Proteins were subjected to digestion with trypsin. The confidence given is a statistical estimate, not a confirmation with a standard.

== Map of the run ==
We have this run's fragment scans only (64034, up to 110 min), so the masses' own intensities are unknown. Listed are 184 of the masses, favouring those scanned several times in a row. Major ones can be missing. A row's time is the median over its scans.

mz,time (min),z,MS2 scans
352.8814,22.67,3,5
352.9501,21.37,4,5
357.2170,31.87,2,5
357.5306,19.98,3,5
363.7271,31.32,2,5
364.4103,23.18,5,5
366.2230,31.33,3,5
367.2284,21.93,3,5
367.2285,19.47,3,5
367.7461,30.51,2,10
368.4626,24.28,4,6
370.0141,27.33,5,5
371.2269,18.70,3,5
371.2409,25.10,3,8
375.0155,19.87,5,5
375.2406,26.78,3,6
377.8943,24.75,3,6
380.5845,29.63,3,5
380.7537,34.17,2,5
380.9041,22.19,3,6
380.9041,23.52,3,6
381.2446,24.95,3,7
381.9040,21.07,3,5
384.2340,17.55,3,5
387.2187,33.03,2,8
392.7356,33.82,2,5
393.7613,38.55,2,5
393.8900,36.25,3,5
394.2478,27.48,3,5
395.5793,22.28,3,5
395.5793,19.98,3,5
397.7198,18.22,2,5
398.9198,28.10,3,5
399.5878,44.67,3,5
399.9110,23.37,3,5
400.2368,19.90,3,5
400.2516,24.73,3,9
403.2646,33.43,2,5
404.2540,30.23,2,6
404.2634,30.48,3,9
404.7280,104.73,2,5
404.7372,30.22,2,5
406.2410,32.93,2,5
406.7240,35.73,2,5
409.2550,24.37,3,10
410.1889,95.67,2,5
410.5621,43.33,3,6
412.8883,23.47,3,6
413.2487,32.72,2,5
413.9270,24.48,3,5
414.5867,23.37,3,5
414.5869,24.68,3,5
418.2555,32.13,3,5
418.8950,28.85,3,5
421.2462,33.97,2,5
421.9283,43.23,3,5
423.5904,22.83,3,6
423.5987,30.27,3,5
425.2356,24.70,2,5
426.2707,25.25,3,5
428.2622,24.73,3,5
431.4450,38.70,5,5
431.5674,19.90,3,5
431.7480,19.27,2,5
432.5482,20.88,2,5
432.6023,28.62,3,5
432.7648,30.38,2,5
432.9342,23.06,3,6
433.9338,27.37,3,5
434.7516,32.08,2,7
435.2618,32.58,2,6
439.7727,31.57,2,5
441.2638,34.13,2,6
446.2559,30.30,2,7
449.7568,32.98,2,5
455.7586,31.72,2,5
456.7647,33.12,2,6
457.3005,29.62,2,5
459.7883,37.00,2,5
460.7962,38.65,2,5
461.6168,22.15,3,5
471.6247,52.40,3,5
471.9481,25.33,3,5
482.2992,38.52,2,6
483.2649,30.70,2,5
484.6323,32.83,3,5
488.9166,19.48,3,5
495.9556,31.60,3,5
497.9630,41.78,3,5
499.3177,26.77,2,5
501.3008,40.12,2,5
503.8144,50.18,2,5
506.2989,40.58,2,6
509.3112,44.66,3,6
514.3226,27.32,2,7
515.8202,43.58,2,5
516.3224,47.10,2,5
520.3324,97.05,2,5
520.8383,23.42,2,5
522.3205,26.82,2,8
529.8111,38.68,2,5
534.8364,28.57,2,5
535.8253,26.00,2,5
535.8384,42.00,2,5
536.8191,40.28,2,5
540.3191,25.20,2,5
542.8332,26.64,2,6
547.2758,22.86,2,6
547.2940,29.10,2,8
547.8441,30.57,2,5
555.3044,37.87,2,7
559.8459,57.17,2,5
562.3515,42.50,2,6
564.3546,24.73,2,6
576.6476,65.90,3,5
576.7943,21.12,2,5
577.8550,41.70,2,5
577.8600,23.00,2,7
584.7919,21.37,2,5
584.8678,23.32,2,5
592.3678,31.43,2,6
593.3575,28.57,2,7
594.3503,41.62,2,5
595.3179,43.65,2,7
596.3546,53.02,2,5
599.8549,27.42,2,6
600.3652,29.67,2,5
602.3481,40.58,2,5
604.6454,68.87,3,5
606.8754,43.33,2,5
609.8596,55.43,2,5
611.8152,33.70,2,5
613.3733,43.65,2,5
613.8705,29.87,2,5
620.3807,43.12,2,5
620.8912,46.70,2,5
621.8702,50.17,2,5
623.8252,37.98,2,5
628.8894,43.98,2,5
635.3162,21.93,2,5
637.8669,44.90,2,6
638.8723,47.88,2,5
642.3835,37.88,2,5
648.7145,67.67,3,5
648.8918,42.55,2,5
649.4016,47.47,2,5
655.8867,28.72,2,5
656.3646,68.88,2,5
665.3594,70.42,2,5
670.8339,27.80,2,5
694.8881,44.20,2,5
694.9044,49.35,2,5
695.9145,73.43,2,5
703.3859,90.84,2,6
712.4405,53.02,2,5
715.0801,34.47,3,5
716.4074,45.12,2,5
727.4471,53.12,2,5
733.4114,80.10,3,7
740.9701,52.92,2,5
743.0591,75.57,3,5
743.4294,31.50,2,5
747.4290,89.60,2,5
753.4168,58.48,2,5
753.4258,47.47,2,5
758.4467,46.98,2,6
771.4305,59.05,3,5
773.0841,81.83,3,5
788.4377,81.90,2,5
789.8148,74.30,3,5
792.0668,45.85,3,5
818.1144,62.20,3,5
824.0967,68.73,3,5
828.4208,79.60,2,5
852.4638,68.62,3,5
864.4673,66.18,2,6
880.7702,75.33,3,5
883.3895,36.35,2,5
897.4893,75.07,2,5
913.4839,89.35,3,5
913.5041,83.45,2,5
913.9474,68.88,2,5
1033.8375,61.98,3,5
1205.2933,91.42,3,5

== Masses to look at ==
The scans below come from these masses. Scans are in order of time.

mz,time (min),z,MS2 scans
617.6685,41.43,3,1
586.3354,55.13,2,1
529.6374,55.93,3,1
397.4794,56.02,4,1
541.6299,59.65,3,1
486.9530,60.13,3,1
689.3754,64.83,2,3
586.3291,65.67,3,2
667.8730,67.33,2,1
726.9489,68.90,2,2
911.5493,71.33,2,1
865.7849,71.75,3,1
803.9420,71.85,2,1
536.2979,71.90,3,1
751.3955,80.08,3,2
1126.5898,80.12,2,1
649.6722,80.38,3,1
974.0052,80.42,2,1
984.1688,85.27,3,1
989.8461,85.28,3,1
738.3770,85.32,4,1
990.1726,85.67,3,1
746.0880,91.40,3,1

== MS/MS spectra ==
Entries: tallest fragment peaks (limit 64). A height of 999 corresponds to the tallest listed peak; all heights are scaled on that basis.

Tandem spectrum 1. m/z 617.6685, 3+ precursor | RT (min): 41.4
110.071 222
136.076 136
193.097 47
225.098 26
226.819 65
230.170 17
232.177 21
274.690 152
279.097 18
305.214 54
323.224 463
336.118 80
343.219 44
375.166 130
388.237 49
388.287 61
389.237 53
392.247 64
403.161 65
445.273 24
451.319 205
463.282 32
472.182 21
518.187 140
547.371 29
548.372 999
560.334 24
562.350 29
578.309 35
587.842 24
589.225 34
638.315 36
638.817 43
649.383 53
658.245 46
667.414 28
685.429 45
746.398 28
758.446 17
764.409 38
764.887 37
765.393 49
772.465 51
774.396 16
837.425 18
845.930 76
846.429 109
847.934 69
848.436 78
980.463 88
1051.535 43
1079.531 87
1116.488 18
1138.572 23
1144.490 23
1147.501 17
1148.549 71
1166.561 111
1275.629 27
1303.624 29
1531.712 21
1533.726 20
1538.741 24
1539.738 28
Putative peptide: (+304.21)-Q(-17.03)AGYDASVSHPK(+304.21)
Reliability: very low, 35%
Fragment matches: y1 at 451.32 | y2 at 548.37 | y2^2 at 274.69 | y3 at 685.43 | y3^2 at 343.22 | y4 at 772.47 | b7 at 980.46 | b8 at 1079.53 | b9 at 1166.56 | b10 at 1303.62 | b9-18 at 1148.55 | a8 at 1051.54 | a9 at 1138.57 | a10 at 1275.63 | internal SH at 225.10 | internal YD at 279.10 | internal GYD at 336.12 | imm(H) at 110.07 | imm(Y) at 136.08 | cleaved tag at 305.21

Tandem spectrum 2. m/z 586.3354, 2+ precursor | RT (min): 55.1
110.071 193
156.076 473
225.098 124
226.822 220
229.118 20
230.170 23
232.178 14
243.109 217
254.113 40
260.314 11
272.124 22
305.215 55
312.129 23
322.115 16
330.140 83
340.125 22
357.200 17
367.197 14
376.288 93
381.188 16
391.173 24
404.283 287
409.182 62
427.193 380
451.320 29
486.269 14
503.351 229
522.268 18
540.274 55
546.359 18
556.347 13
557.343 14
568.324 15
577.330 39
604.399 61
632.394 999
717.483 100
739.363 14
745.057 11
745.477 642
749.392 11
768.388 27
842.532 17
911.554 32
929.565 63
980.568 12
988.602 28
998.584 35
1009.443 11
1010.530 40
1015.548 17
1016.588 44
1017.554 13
Putative peptide: (+304.21)-VVELPSSH
Reliability: high, 99%
Fragment matches: y1 at 156.08 | y2 at 243.11 | y3 at 330.14 | y4 at 427.19 | y5 at 540.27 | y7 at 768.39 | b1 at 404.28 | b2 at 503.35 | b3 at 632.39 | b4 at 745.48 | b5 at 842.53 | b6 at 929.57 | b7 at 1016.59 | y2-18 at 225.10 | y3-18 at 312.13 | y4-18 at 409.18 | y5-18 at 522.27 | b6-18 at 911.55 | b7-18 at 998.58 | a1 at 376.29 | a3 at 604.40 | a4 at 717.48 | a7 at 988.60 | p-18^2 at 577.33 | internal VE at 229.12 | internal PSS-18 at 254.11 | internal PSS at 272.12 | imm(H) at 110.07 | cleaved tag at 305.22

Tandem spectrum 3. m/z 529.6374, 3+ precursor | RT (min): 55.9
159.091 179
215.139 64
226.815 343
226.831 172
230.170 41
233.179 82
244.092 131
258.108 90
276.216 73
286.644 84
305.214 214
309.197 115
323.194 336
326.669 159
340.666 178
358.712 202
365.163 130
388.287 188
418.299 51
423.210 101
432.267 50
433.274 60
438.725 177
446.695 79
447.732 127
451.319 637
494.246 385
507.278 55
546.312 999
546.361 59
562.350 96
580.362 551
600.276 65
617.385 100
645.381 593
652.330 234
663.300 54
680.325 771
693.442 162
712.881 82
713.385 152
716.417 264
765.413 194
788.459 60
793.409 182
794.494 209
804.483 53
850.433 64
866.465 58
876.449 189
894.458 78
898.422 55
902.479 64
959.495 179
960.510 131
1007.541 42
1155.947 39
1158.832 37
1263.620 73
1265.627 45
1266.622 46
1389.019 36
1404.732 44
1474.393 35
Putative peptide: RHEAWITLEK(+304.21)
Reliability: high, 99%
Fragment matches: y1 at 451.32 | y2 at 580.36 | y3 at 693.44 | y4 at 794.49 | b3 at 423.21 | b4 at 494.25 | b5 at 680.33 | b5^2 at 340.67 | b6 at 793.41 | b7 at 894.46 | b7^2 at 447.73 | b8 at 1007.54 | y2-18 at 562.35 | b5-17 at 663.30 | b7-18 at 876.45 | b7-18^2 at 438.73 | a5 at 652.33 | a6 at 765.41 | a7 at 866.47 | imm(W) at 159.09 | cleaved tag at 305.21

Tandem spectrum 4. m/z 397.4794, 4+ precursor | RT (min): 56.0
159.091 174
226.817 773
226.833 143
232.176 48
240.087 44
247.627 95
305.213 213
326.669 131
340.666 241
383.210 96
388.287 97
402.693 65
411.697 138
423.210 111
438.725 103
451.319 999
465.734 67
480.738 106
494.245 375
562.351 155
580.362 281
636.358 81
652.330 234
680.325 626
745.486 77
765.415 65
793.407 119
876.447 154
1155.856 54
The same neutral mass as scan 3, in a different charge state and at about the same time. The peaks in common include scan 3's b3, b4, b5, b5^2, b6, y1 and y2.
Putative peptide: RHEAWITLEK(+304.21)
Reliability: high, 99%
Fragment matches: y1 at 451.32 | y2 at 580.36 | b3 at 423.21 | b4 at 494.25 | b4^2 at 247.63 | b5 at 680.33 | b5^2 at 340.67 | b6 at 793.41 | y2-18 at 562.35 | b7-18 at 876.45 | b7-18^2 at 438.73 | a5 at 652.33 | a6 at 765.42 | imm(W) at 159.09 | cleaved tag at 305.21

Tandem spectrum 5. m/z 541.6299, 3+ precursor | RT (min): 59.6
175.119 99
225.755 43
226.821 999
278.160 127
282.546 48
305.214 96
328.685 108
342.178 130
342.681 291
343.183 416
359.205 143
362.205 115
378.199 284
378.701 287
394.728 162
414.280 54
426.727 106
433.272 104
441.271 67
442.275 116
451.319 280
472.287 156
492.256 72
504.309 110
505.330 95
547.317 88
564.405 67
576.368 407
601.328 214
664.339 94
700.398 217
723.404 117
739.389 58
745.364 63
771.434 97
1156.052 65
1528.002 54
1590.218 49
Putative peptide: (+304.21)-LSAM(+15.99)EAVEIPSR
Reliability: high, 99%
Fragment matches: y1 at 175.12 | y3 at 359.21 | y4 at 472.29 | y5 at 601.33 | y6 at 700.40 | y7 at 771.43 | b2 at 505.33 | b3 at 576.37 | b4 at 723.40 | y3-17 at 342.18 | cleaved tag at 305.21

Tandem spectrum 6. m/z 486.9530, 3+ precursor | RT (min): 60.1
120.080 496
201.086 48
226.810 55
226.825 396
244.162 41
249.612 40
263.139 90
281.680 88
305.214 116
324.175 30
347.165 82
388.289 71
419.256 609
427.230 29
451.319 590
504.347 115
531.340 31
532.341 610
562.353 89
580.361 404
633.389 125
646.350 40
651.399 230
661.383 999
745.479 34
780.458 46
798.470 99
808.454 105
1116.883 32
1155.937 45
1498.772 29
Putative peptide: (+304.21)-NIEFAEK(+304.21)
Reliability: high, 98%
Fragment matches: y1 at 451.32 | y2 at 580.36 | y3 at 651.40 | y4 at 798.47 | b1 at 419.26 | b2 at 532.34 | b3 at 661.38 | b4 at 808.45 | y2-18 at 562.35 | y2-18^2 at 281.68 | y4-18 at 780.46 | a2 at 504.35 | a3 at 633.39 | internal AE at 201.09 | imm(F) at 120.08 | cleaved tag at 305.21

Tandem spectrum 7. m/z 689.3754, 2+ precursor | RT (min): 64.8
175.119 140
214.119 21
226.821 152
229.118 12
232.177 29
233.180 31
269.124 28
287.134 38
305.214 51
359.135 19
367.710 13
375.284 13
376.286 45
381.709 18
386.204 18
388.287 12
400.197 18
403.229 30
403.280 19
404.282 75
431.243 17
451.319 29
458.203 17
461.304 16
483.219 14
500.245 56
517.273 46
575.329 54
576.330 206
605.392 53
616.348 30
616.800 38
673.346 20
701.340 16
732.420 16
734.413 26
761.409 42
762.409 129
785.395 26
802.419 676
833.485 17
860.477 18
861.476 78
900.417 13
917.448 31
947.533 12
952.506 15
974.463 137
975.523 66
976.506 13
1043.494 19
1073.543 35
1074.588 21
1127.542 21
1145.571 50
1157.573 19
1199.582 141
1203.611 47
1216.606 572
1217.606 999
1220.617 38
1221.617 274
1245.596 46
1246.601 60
Putative peptide: (+304.21)-VGDWVNVER
Reliability: high, 99%
Fragment matches: y1 at 175.12 | y3 at 403.23 | y4 at 517.27 | y6 at 802.42 | y7 at 917.45 | y8 at 974.46 | b1 at 404.28 | b2 at 461.30 | b3 at 576.33 | b4 at 762.41 | b5 at 861.48 | b6 at 975.52 | b7 at 1074.59 | y2-17 at 287.13 | y3-17 at 386.20 | y4-17 at 500.25 | y6-17 at 785.40 | y7-17 at 900.42 | a1 at 376.29 | a4 at 734.41 | a5 at 833.49 | internal GDW at 359.14 | internal WVN at 400.20 | internal GDWV at 458.20 | cleaved tag at 305.21

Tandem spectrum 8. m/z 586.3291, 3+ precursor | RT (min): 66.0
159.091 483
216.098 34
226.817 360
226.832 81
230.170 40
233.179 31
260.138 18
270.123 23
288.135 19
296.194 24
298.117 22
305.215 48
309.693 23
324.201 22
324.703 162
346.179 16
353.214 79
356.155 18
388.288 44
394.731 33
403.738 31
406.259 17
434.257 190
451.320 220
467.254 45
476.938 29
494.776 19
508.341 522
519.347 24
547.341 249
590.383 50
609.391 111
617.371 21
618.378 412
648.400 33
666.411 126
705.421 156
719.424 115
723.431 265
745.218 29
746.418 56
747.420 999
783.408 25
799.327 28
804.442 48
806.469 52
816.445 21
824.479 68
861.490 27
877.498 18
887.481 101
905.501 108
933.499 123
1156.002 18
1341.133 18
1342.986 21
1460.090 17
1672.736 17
Putative peptide: (+304.21)-ELAEWTGGTGK(+304.21)
Reliability: high, 99%
Fragment matches: y1 at 451.32 | y2 at 508.34 | y3 at 609.39 | y4 at 666.41 | y5 at 723.43 | y6 at 824.48 | b1 at 434.26 | b2 at 547.34 | b3 at 618.38 | b4 at 747.42 | b5 at 933.50 | y3-18^2 at 296.19 | y4-18 at 648.40 | y4-18^2 at 324.70 | y5-18 at 705.42 | y5-18^2 at 353.21 | y6-18 at 806.47 | y6-18^2 at 403.74 | a1 at 406.26 | a2 at 519.35 | a3 at 590.38 | a4 at 719.42 | a5 at 905.50 | internal TGG at 216.10 | internal WT-28 at 260.14 | internal WT-18 at 270.12 | internal WT at 288.14 | imm(W) at 159.09 | cleaved tag at 305.22

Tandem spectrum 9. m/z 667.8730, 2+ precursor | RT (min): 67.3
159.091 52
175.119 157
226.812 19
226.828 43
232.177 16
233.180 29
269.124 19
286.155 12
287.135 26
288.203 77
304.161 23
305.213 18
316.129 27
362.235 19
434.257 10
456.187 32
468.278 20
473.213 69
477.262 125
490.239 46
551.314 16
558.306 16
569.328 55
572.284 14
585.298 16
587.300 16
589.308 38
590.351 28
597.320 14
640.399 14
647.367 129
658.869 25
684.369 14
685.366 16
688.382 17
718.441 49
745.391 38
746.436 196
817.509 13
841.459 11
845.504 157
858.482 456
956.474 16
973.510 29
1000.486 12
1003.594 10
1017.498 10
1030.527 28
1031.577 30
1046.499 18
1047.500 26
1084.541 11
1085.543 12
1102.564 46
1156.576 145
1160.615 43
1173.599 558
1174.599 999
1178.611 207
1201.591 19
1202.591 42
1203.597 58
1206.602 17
Putative peptide: (+304.21)-GDLGVVWER
Reliability: high, 99%
Fragment matches: y1 at 175.12 | y2 at 304.16 | y3 at 490.24 | y4 at 589.31 | y5 at 688.38 | y6 at 745.39 | y7 at 858.48 | y8 at 973.51 | b1 at 362.24 | b2 at 477.26 | b3 at 590.35 | b4 at 647.37 | b5 at 746.44 | b6 at 845.50 | b7 at 1031.58 | b8 at 1160.62 | y2-17 at 287.14 | y3-17 at 473.21 | y4-17 at 572.28 | y7-17 at 841.46 | y8-17 at 956.47 | a5 at 718.44 | a6 at 817.51 | a7 at 1003.59 | p-18^2 at 658.87 | imm(W) at 159.09 | cleaved tag at 305.21

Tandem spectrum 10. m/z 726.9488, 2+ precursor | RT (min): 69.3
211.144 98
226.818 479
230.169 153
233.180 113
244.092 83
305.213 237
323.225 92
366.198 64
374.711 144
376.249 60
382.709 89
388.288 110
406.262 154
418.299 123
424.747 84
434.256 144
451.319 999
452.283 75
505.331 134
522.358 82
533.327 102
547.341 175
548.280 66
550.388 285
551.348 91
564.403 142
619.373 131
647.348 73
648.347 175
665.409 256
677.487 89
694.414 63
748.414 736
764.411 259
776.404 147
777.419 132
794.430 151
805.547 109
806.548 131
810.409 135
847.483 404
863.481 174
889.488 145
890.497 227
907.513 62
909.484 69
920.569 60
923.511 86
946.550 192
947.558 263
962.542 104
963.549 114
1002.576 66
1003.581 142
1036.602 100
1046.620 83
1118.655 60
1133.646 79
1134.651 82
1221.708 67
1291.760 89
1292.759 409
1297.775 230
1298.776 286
Putative peptide: (+304.21)-LDDGALLK(+304.21)
Reliability: medium, 65%
Alternatives: (+304.21)-DLDQILK(+304.21) (very low, 5%)
Fragment matches under the best match: y1 at 451.32 | y2 at 564.40 | y3 at 677.49 | y5 at 805.55 | y6 at 920.57 | b1 at 418.30 | b2 at 533.33 | b3 at 648.35 | b5 at 776.40 | b6 at 889.49 | b7 at 1002.58 | y6-17^2 at 452.28 | a2 at 505.33 | a5 at 748.41 | internal DGA at 244.09 | cleaved tag at 305.21

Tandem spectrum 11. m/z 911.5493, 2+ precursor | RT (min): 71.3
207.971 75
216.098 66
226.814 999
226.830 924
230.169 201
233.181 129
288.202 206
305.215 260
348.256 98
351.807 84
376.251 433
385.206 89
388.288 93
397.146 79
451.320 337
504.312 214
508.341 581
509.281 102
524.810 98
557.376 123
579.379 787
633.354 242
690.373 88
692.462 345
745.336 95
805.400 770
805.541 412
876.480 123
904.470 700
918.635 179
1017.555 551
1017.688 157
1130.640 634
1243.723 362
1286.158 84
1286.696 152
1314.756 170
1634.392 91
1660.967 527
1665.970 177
Putative peptide: (+304.21)-AQEGDVILIAGK(+304.21)
Reliability: high, 99%
Fragment matches: y1 at 451.32 | y2 at 508.34 | y3 at 579.38 | y4 at 692.46 | y5 at 805.54 | y6 at 918.64 | y7 at 1017.69 | b1 at 376.25 | b2 at 504.31 | b3 at 633.35 | b4 at 690.37 | b5 at 805.40 | b6 at 904.47 | b7 at 1017.56 | b8 at 1130.64 | b9 at 1243.72 | b10 at 1314.76 | a1 at 348.26 | a6 at 876.48 | internal GDVI at 385.21 | cleaved tag at 305.22

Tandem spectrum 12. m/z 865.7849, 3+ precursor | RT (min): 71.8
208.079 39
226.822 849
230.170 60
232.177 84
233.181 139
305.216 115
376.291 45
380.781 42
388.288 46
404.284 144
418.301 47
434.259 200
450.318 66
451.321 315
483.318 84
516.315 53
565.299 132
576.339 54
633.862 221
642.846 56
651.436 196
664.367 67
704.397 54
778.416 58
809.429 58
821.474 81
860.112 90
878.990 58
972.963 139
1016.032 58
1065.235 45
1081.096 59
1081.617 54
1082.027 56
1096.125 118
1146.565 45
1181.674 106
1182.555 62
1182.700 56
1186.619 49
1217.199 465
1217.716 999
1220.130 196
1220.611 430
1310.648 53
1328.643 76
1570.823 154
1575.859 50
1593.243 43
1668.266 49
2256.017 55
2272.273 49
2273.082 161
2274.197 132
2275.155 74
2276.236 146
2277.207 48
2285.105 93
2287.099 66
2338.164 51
Putative peptide: (+304.21)-EMVNFTFEQNREDSLK(+304.21)
Reliability: fairly high, 90%
Fragment matches: y1 at 451.32 | y3 at 651.44 | y14^2 at 1016.03 | b1 at 434.26 | b2 at 565.30 | b3 at 664.37 | b4 at 778.42 | b13^2 at 972.96 | p-17^3 at 860.11 | cleaved tag at 305.22

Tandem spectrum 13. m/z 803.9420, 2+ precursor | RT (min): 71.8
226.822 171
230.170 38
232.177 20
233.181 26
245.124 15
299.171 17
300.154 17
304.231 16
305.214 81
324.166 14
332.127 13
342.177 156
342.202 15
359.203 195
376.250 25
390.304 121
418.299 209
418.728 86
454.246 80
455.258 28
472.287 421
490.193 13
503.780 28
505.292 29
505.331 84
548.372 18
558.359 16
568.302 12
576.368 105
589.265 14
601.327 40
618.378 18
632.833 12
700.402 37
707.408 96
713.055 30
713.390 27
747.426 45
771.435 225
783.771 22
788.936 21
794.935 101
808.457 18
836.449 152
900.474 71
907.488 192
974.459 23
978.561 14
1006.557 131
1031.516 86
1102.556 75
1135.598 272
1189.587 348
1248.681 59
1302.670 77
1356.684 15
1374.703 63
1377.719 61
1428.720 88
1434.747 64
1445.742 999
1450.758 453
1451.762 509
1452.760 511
Compared with scan 5, the neutral mass is about 16.00 Da lighter. The peaks in common include scan 5's b2, b3, y3, y4, y5, y6 and y7. Shifted by that mass: that scan's b4 to 707.41.
Putative peptide: (+304.21)-LSAMEAVEIPSR
Reliability: high, 99%
Fragment matches: y3 at 359.20 | y4 at 472.29 | y5 at 601.33 | y6 at 700.40 | y7 at 771.44 | y8 at 900.47 | y9 at 1031.52 | y10 at 1102.56 | y11 at 1189.59 | b1 at 418.30 | b2 at 505.33 | b3 at 576.37 | b4 at 707.41 | b5 at 836.45 | b6 at 907.49 | b7 at 1006.56 | b8 at 1135.60 | b9 at 1248.68 | y2-17 at 245.12 | y3-17 at 342.18 | y4-17 at 455.26 | b3-18 at 558.36 | a1 at 390.30 | a3 at 548.37 | a5 at 808.46 | a7 at 978.56 | p-18^2 at 794.94 | internal EAV at 300.15 | internal AME at 332.13 | internal VEI at 342.20 | cleaved tag at 305.21

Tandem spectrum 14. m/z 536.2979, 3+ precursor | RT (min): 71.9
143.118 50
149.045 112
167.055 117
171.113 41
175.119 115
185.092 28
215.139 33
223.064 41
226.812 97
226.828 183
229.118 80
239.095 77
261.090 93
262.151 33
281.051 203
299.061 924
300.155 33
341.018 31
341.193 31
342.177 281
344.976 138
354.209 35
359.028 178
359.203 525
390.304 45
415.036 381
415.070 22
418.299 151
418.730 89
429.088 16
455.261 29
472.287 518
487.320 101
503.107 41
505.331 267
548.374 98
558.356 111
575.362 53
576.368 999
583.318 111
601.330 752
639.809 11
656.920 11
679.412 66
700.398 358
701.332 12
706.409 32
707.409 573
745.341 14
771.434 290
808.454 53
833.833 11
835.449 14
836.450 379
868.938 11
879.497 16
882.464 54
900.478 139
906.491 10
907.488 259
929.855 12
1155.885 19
Same neutral mass as scan 13, at another charge and at about the same time. Shared peaks include that scan's b5, b6, y3, y4, y5, y6, y7 and y8.
Putative peptide: (+304.21)-LSAMEAVEIPSR
Reliability: high, 99%
Fragment matches: y1 at 175.12 | y2 at 262.15 | y3 at 359.20 | y4 at 472.29 | y5 at 601.33 | y6 at 700.40 | y7 at 771.43 | y8 at 900.48 | b1 at 418.30 | b2 at 505.33 | b3 at 576.37 | b4 at 707.41 | b5 at 836.45 | b6 at 907.49 | y3-18 at 341.19 | y3-17 at 342.18 | y4-17 at 455.26 | y5-18 at 583.32 | y8-18 at 882.46 | b2-18 at 487.32 | b3-18 at 558.36 | a1 at 390.30 | a3 at 548.37 | a4 at 679.41 | a5 at 808.45 | a6 at 879.50 | internal AV-28 at 143.12 | internal AV at 171.11 | internal PS at 185.09 | internal VE at 229.12 | internal ME at 261.09 | internal EAV at 300.16

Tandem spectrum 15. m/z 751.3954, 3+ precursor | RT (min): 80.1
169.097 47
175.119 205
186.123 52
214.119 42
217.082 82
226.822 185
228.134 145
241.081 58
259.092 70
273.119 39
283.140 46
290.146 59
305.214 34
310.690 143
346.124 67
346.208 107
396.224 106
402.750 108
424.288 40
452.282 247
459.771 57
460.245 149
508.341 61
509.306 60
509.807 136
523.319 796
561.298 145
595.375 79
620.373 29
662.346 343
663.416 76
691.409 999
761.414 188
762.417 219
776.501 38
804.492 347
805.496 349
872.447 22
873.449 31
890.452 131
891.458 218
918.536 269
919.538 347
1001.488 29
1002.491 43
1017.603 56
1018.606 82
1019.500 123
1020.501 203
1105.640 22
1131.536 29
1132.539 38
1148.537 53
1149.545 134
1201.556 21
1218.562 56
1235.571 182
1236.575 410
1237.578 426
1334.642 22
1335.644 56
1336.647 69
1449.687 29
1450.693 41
Putative peptide: (+304.21)-FAPALNVSEEEVTTGLDR
Reliability: high, 99%
Fragment matches: y1 at 175.12 | y2 at 290.15 | y5 at 561.30 | y6 at 662.35 | y7 at 761.41 | y8 at 890.45 | y9 at 1019.50 | y10 at 1148.54 | y11 at 1235.57 | y12 at 1334.64 | b1 at 452.28 | b2 at 523.32 | b3 at 620.37 | b4 at 691.41 | b5 at 804.49 | b6 at 918.54 | b7 at 1017.60 | y2-17 at 273.12 | y8-18 at 872.45 | y9-18 at 1001.49 | a1 at 424.29 | a4 at 663.42 | a5 at 776.50 | internal AP at 169.10 | internal NV-28 at 186.12 | internal NV at 214.12 | internal SE at 217.08 | internal LN at 228.13 | internal EE-18 at 241.08 | internal EE at 259.09 | internal SEE at 346.12 | internal PALN at 396.22 | cleaved tag at 305.21 | b5 M+1 at 805.50

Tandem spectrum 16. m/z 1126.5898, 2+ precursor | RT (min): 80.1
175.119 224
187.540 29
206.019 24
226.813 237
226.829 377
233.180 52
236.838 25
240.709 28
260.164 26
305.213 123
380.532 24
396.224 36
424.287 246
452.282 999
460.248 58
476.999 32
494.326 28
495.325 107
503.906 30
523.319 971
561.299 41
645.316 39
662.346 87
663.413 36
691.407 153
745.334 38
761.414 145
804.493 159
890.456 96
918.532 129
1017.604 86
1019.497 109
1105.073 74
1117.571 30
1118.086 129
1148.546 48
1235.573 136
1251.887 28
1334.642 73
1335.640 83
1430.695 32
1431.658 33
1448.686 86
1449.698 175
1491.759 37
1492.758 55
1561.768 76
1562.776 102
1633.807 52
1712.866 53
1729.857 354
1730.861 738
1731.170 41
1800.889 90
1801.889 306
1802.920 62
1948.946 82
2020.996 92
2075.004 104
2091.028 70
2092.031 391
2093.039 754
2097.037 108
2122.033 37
Same neutral mass as scan 15, in a different charge state and at about the same time. Recurring here: that scan's y5, y6, y7, y8, y9, y10, y11 and y12.
Putative peptide: (+304.21)-FAPALNVSEEEVTTGLDR
Reliability: high, 99%
Fragment matches: y1 at 175.12 | y4 at 460.25 | y5 at 561.30 | y6 at 662.35 | y7 at 761.41 | y8 at 890.46 | y9 at 1019.50 | y10 at 1148.55 | y11 at 1235.57 | y12 at 1334.64 | y13 at 1448.69 | y14 at 1561.77 | y16 at 1729.86 | y17 at 1800.89 | b1 at 452.28 | b2 at 523.32 | b4 at 691.41 | b5 at 804.49 | b6 at 918.53 | b7 at 1017.60 | b11 at 1491.76 | y6-17 at 645.32 | y13-17 at 1431.66 | a1 at 424.29 | a2 at 495.33 | a4 at 663.41 | internal PALN at 396.22 | cleaved tag at 305.21 | y12 M+1 at 1335.64 | b11 M+1 at 1492.76 | y14 M+1 at 1562.78

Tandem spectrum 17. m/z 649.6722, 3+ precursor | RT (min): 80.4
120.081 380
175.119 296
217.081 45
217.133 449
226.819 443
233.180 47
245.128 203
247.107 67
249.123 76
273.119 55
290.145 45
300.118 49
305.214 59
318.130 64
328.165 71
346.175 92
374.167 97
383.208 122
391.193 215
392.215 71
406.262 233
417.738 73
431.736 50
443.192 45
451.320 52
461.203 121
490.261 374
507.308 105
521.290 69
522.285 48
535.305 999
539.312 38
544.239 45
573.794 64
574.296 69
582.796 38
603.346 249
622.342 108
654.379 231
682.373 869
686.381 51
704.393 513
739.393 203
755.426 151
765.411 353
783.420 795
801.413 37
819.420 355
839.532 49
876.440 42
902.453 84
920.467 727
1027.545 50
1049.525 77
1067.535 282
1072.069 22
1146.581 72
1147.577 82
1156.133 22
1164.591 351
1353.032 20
Putative peptide: (+304.21)-TEFTPFTDTLVTDR
Reliability: high, 99%
Fragment matches: y1 at 175.12 | y2 at 290.15 | y3 at 391.19 | y4 at 490.26 | y5 at 603.35 | y6 at 704.39 | y7 at 819.42 | y8 at 920.47 | y9 at 1067.54 | y10 at 1164.59 | y10^2 at 582.80 | b1 at 406.26 | b2 at 535.31 | b3 at 682.37 | b4 at 783.42 | b6 at 1027.55 | y2-17 at 273.12 | y3-17 at 374.17 | y6-18 at 686.38 | y7-18 at 801.41 | y8-18 at 902.45 | y9-18 at 1049.53 | y10-18 at 1146.58 | y10-18^2 at 573.79 | b4-18 at 765.41 | a2 at 507.31 | a3 at 654.38 | a4 at 755.43 | internal TD at 217.08 | internal PF-28 at 217.13 | internal PF at 245.13 | internal FT at 249.12 | internal TDT-18 at 300.12 | internal TDT at 318.13 | internal FTP-18 at 328.17 | internal FTP at 346.18 | internal PFTD at 461.20 | imm(F) at 120.08 | cleaved tag at 305.21 | y10-18^2 M+1 at 574.30 | y10-18 M+1 at 1147.58

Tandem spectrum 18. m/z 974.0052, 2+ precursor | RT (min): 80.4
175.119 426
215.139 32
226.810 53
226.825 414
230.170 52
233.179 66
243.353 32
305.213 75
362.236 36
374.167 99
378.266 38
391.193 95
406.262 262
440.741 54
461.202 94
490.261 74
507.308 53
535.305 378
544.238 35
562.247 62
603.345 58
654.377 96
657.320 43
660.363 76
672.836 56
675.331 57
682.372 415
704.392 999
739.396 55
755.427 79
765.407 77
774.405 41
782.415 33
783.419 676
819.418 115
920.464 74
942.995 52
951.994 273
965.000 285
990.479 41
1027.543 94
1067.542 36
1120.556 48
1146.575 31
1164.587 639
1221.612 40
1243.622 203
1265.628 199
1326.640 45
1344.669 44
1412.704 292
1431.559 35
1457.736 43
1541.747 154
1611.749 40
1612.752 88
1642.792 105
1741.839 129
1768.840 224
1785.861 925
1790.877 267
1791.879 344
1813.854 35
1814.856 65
The same neutral mass as scan 17, in a different charge state and at about the same time. Recurring here: scan 17's y3, y4, y5, y6, y7, y8, y9 and y10.
Putative peptide: (+304.21)-TEFTPFTDTLVTDR
Reliability: high, 99%
Fragment matches: y1 at 175.12 | y3 at 391.19 | y4 at 490.26 | y5 at 603.35 | y6 at 704.39 | y7 at 819.42 | y8 at 920.46 | y9 at 1067.54 | y10 at 1164.59 | y11 at 1265.63 | y12 at 1412.70 | y13 at 1541.75 | b1 at 406.26 | b2 at 535.31 | b3 at 682.37 | b4 at 783.42 | b6 at 1027.54 | b8 at 1243.62 | b9 at 1344.67 | b10 at 1457.74 | y3-17 at 374.17 | y10-18 at 1146.58 | b4-18 at 765.41 | b9-18 at 1326.64 | a1 at 378.27 | a2 at 507.31 | a3 at 654.38 | a4 at 755.43 | p-18^2 at 965.00 | internal TL at 215.14 | internal PFTD at 461.20 | internal PFTDT at 562.25 | internal PFTDTL at 675.33 | cleaved tag at 305.21

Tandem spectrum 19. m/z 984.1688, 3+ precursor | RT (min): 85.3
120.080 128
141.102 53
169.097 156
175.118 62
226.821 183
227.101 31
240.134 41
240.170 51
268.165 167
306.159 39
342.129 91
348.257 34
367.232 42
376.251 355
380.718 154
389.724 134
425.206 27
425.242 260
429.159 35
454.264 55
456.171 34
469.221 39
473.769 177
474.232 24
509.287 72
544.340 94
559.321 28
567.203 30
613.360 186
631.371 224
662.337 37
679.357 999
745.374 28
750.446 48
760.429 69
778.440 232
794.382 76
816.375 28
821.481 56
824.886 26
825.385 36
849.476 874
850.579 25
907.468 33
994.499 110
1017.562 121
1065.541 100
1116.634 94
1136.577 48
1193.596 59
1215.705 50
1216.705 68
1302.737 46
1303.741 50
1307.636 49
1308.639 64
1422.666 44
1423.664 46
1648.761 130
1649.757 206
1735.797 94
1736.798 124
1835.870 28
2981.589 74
Putative peptide: (+304.21)-APASFAPAVVSPEDNGAASLDPLYMR
Reliability: high, 99%
Fragment matches: y1 at 175.12 | y2 at 306.16 | y3 at 469.22 | y5 at 679.36 | y6 at 794.38 | y7 at 907.47 | y8 at 994.50 | y9 at 1065.54 | y10 at 1136.58 | y11 at 1193.60 | y12 at 1307.64 | y13 at 1422.67 | y15 at 1648.76 | y15^2 at 824.89 | y16 at 1735.80 | b1 at 376.25 | b3 at 544.34 | b4 at 631.37 | b5 at 778.44 | b6 at 849.48 | b8 at 1017.56 | b9 at 1116.63 | b10 at 1215.71 | b11 at 1302.74 | y5-17 at 662.34 | y15-17^2 at 816.38 | b4-18 at 613.36 | b5-18 at 760.43 | a1 at 348.26 | a5 at 750.45 | a6 at 821.48 | internal PA-28 at 141.10 | internal PA at 169.10 | internal PE at 227.10 | internal APA at 240.13 | internal PAV at 268.17 | internal PED at 342.13 | internal PAVV at 367.23 | internal SPED at 429.16 | internal PAVVS at 454.26 | internal PEDN at 456.17 | internal PASFA at 474.23 | imm(F) at 120.08 | y15^2 M+1 at 825.39 | b10 M+1 at 1216.71 | b11 M+1 at 1303.74 | y12 M+1 at 1308.64 | y13 M+1 at 1423.66 | y15 M+1 at 1649.76 | y16 M+1 at 1736.80

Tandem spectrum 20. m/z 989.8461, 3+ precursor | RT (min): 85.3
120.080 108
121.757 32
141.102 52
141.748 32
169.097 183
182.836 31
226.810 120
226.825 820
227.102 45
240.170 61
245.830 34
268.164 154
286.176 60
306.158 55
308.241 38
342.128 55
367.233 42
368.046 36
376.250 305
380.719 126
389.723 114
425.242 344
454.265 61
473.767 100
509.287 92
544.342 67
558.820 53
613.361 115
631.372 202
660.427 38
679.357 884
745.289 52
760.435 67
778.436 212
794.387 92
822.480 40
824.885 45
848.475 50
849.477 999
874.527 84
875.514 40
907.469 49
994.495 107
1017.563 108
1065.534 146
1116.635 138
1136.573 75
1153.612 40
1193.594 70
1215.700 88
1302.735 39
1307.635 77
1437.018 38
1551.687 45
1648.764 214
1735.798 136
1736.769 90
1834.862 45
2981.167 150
Putative peptide: (+304.21)-APASFAPAVVSP(+15.99)EDNGAASLDPLYMR selected as M+1
Reliability: fairly high, 90%
Fragment matches: y2 at 306.16 | y5 at 679.36 | y6 at 794.39 | y7 at 907.47 | y8 at 994.50 | y9 at 1065.53 | y10 at 1136.57 | y11 at 1193.59 | y12 at 1307.64 | b1 at 376.25 | b3 at 544.34 | b4 at 631.37 | b5 at 778.44 | b6 at 849.48 | b8 at 1017.56 | b9 at 1116.64 | b10 at 1215.70 | b11 at 1302.74 | b4-18 at 613.36 | b5-18 at 760.44 | internal PA-28 at 141.10 | internal PA at 169.10 | internal PAV at 268.16 | internal VVS at 286.18 | internal PAVV at 367.23 | internal PAVVS at 454.27 | imm(F) at 120.08

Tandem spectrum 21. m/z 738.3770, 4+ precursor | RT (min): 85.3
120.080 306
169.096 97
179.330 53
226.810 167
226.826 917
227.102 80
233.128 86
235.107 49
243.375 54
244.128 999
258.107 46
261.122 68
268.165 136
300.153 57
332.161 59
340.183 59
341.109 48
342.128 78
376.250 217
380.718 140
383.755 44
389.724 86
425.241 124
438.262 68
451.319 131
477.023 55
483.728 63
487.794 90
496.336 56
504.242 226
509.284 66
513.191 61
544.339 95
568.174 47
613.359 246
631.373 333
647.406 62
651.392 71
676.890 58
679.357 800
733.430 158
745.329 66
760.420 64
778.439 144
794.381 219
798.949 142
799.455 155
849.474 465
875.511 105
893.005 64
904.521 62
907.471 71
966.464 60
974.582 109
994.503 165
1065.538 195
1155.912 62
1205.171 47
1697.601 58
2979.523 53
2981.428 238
Same neutral mass as scan 19, in a different charge state and at about the same time. Shared peaks include that scan's b4, b5, b6, y5, y6, y7, y8 and y9.
Putative peptide: (+304.21)-APASFAPAVVSPEDNGAASLDPLYMR
Reliability: fairly high, 90%
Fragment matches: y5 at 679.36 | y5^2 at 340.18 | y6 at 794.38 | y7 at 907.47 | y8 at 994.50 | y9 at 1065.54 | b1 at 376.25 | b3 at 544.34 | b4 at 631.37 | b5 at 778.44 | b6 at 849.47 | b4-18 at 613.36 | b5-18 at 760.42 | internal PAV at 268.17 | internal PED at 342.13 | internal PEDNG at 513.19 | imm(F) at 120.08

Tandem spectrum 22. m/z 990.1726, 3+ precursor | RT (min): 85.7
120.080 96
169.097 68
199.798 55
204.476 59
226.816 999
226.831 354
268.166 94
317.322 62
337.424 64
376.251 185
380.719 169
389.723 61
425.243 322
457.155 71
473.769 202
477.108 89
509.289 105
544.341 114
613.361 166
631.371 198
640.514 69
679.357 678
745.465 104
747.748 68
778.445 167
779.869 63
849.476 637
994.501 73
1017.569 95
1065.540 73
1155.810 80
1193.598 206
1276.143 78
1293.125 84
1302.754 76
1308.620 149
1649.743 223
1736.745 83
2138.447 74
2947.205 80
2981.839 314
Putative peptide: (+304.21)-APASFAPAVVSP(+15.99)EDNGAASLDPLYMR selected as M+2
Reliability: fairly high, 90%
Fragment matches: y5 at 679.36 | y8 at 994.50 | y9 at 1065.54 | y11 at 1193.60 | b1 at 376.25 | b3 at 544.34 | b4 at 631.37 | b5 at 778.45 | b6 at 849.48 | b8 at 1017.57 | b4-18 at 613.36 | internal PAV at 268.17 | imm(F) at 120.08

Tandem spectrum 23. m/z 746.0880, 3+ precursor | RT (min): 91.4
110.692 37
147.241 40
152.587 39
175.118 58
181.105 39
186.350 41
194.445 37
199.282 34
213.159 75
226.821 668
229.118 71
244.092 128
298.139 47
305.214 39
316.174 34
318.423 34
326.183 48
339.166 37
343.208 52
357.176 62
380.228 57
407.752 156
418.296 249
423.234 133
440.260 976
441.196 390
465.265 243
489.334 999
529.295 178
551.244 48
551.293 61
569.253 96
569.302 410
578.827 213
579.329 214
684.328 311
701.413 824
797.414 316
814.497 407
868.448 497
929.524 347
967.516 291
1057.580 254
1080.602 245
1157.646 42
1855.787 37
Putative peptide: (+304.21)-IAPDLDQVLVALDEPPAR
Reliability: high, 99%
Fragment matches: y1 at 175.12 | y3 at 343.21 | y4 at 440.26 | y5 at 569.30 | y6 at 684.33 | y7 at 797.41 | y8 at 868.45 | y9 at 967.52 | y10 at 1080.60 | b1 at 418.30 | b2 at 489.33 | b4 at 701.41 | b5 at 814.50 | b6 at 929.52 | b7 at 1057.58 | y3-17 at 326.18 | y4-17 at 423.23 | y5-18 at 551.29 | internal VL at 213.16 | internal DL at 229.12 | internal DQ at 244.09 | internal LDQ at 357.18 | internal PDLD at 441.20 | internal PDLDQ at 569.25 | cleaved tag at 305.21

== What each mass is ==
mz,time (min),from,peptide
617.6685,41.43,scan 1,(+304.21)-Q(-17.03)AGYDASVSHPK(+304.21) (only a guess)
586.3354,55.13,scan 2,(+304.21)-VVELPSSH
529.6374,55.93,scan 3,RHEAWITLEK(+304.21)
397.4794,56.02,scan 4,RHEAWITLEK(+304.21)
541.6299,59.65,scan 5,(+304.21)-LSAM(+15.99)EAVEIPSR
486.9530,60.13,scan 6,(+304.21)-NIEFAEK(+304.21)
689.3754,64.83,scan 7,(+304.21)-VGDWVNVER
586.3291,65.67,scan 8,(+304.21)-ELAEWTGGTGK(+304.21)
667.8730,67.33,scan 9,(+304.21)-GDLGVVWER
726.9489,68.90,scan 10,(+304.21)-LDDGALLK(+304.21) (uncertain)
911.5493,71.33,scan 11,(+304.21)-AQEGDVILIAGK(+304.21)
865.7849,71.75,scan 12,(+304.21)-EMVNFTFEQNREDSLK(+304.21)
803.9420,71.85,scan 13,(+304.21)-LSAMEAVEIPSR
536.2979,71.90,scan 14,(+304.21)-LSAMEAVEIPSR
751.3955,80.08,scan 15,(+304.21)-FAPALNVSEEEVTTGLDR
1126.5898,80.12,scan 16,(+304.21)-FAPALNVSEEEVTTGLDR
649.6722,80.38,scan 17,(+304.21)-TEFTPFTDTLVTDR
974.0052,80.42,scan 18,(+304.21)-TEFTPFTDTLVTDR
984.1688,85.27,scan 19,(+304.21)-APASFAPAVVSPEDNGAASLDPLYMR
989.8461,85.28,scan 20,(+304.21)-APASFAPAVVSP(+15.99)EDNGAASLDPLYMR selected as M+1
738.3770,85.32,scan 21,(+304.21)-APASFAPAVVSPEDNGAASLDPLYMR
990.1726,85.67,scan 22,(+304.21)-APASFAPAVVSP(+15.99)EDNGAASLDPLYMR selected as M+2
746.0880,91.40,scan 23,(+304.21)-IAPDLDQVLVALDEPPAR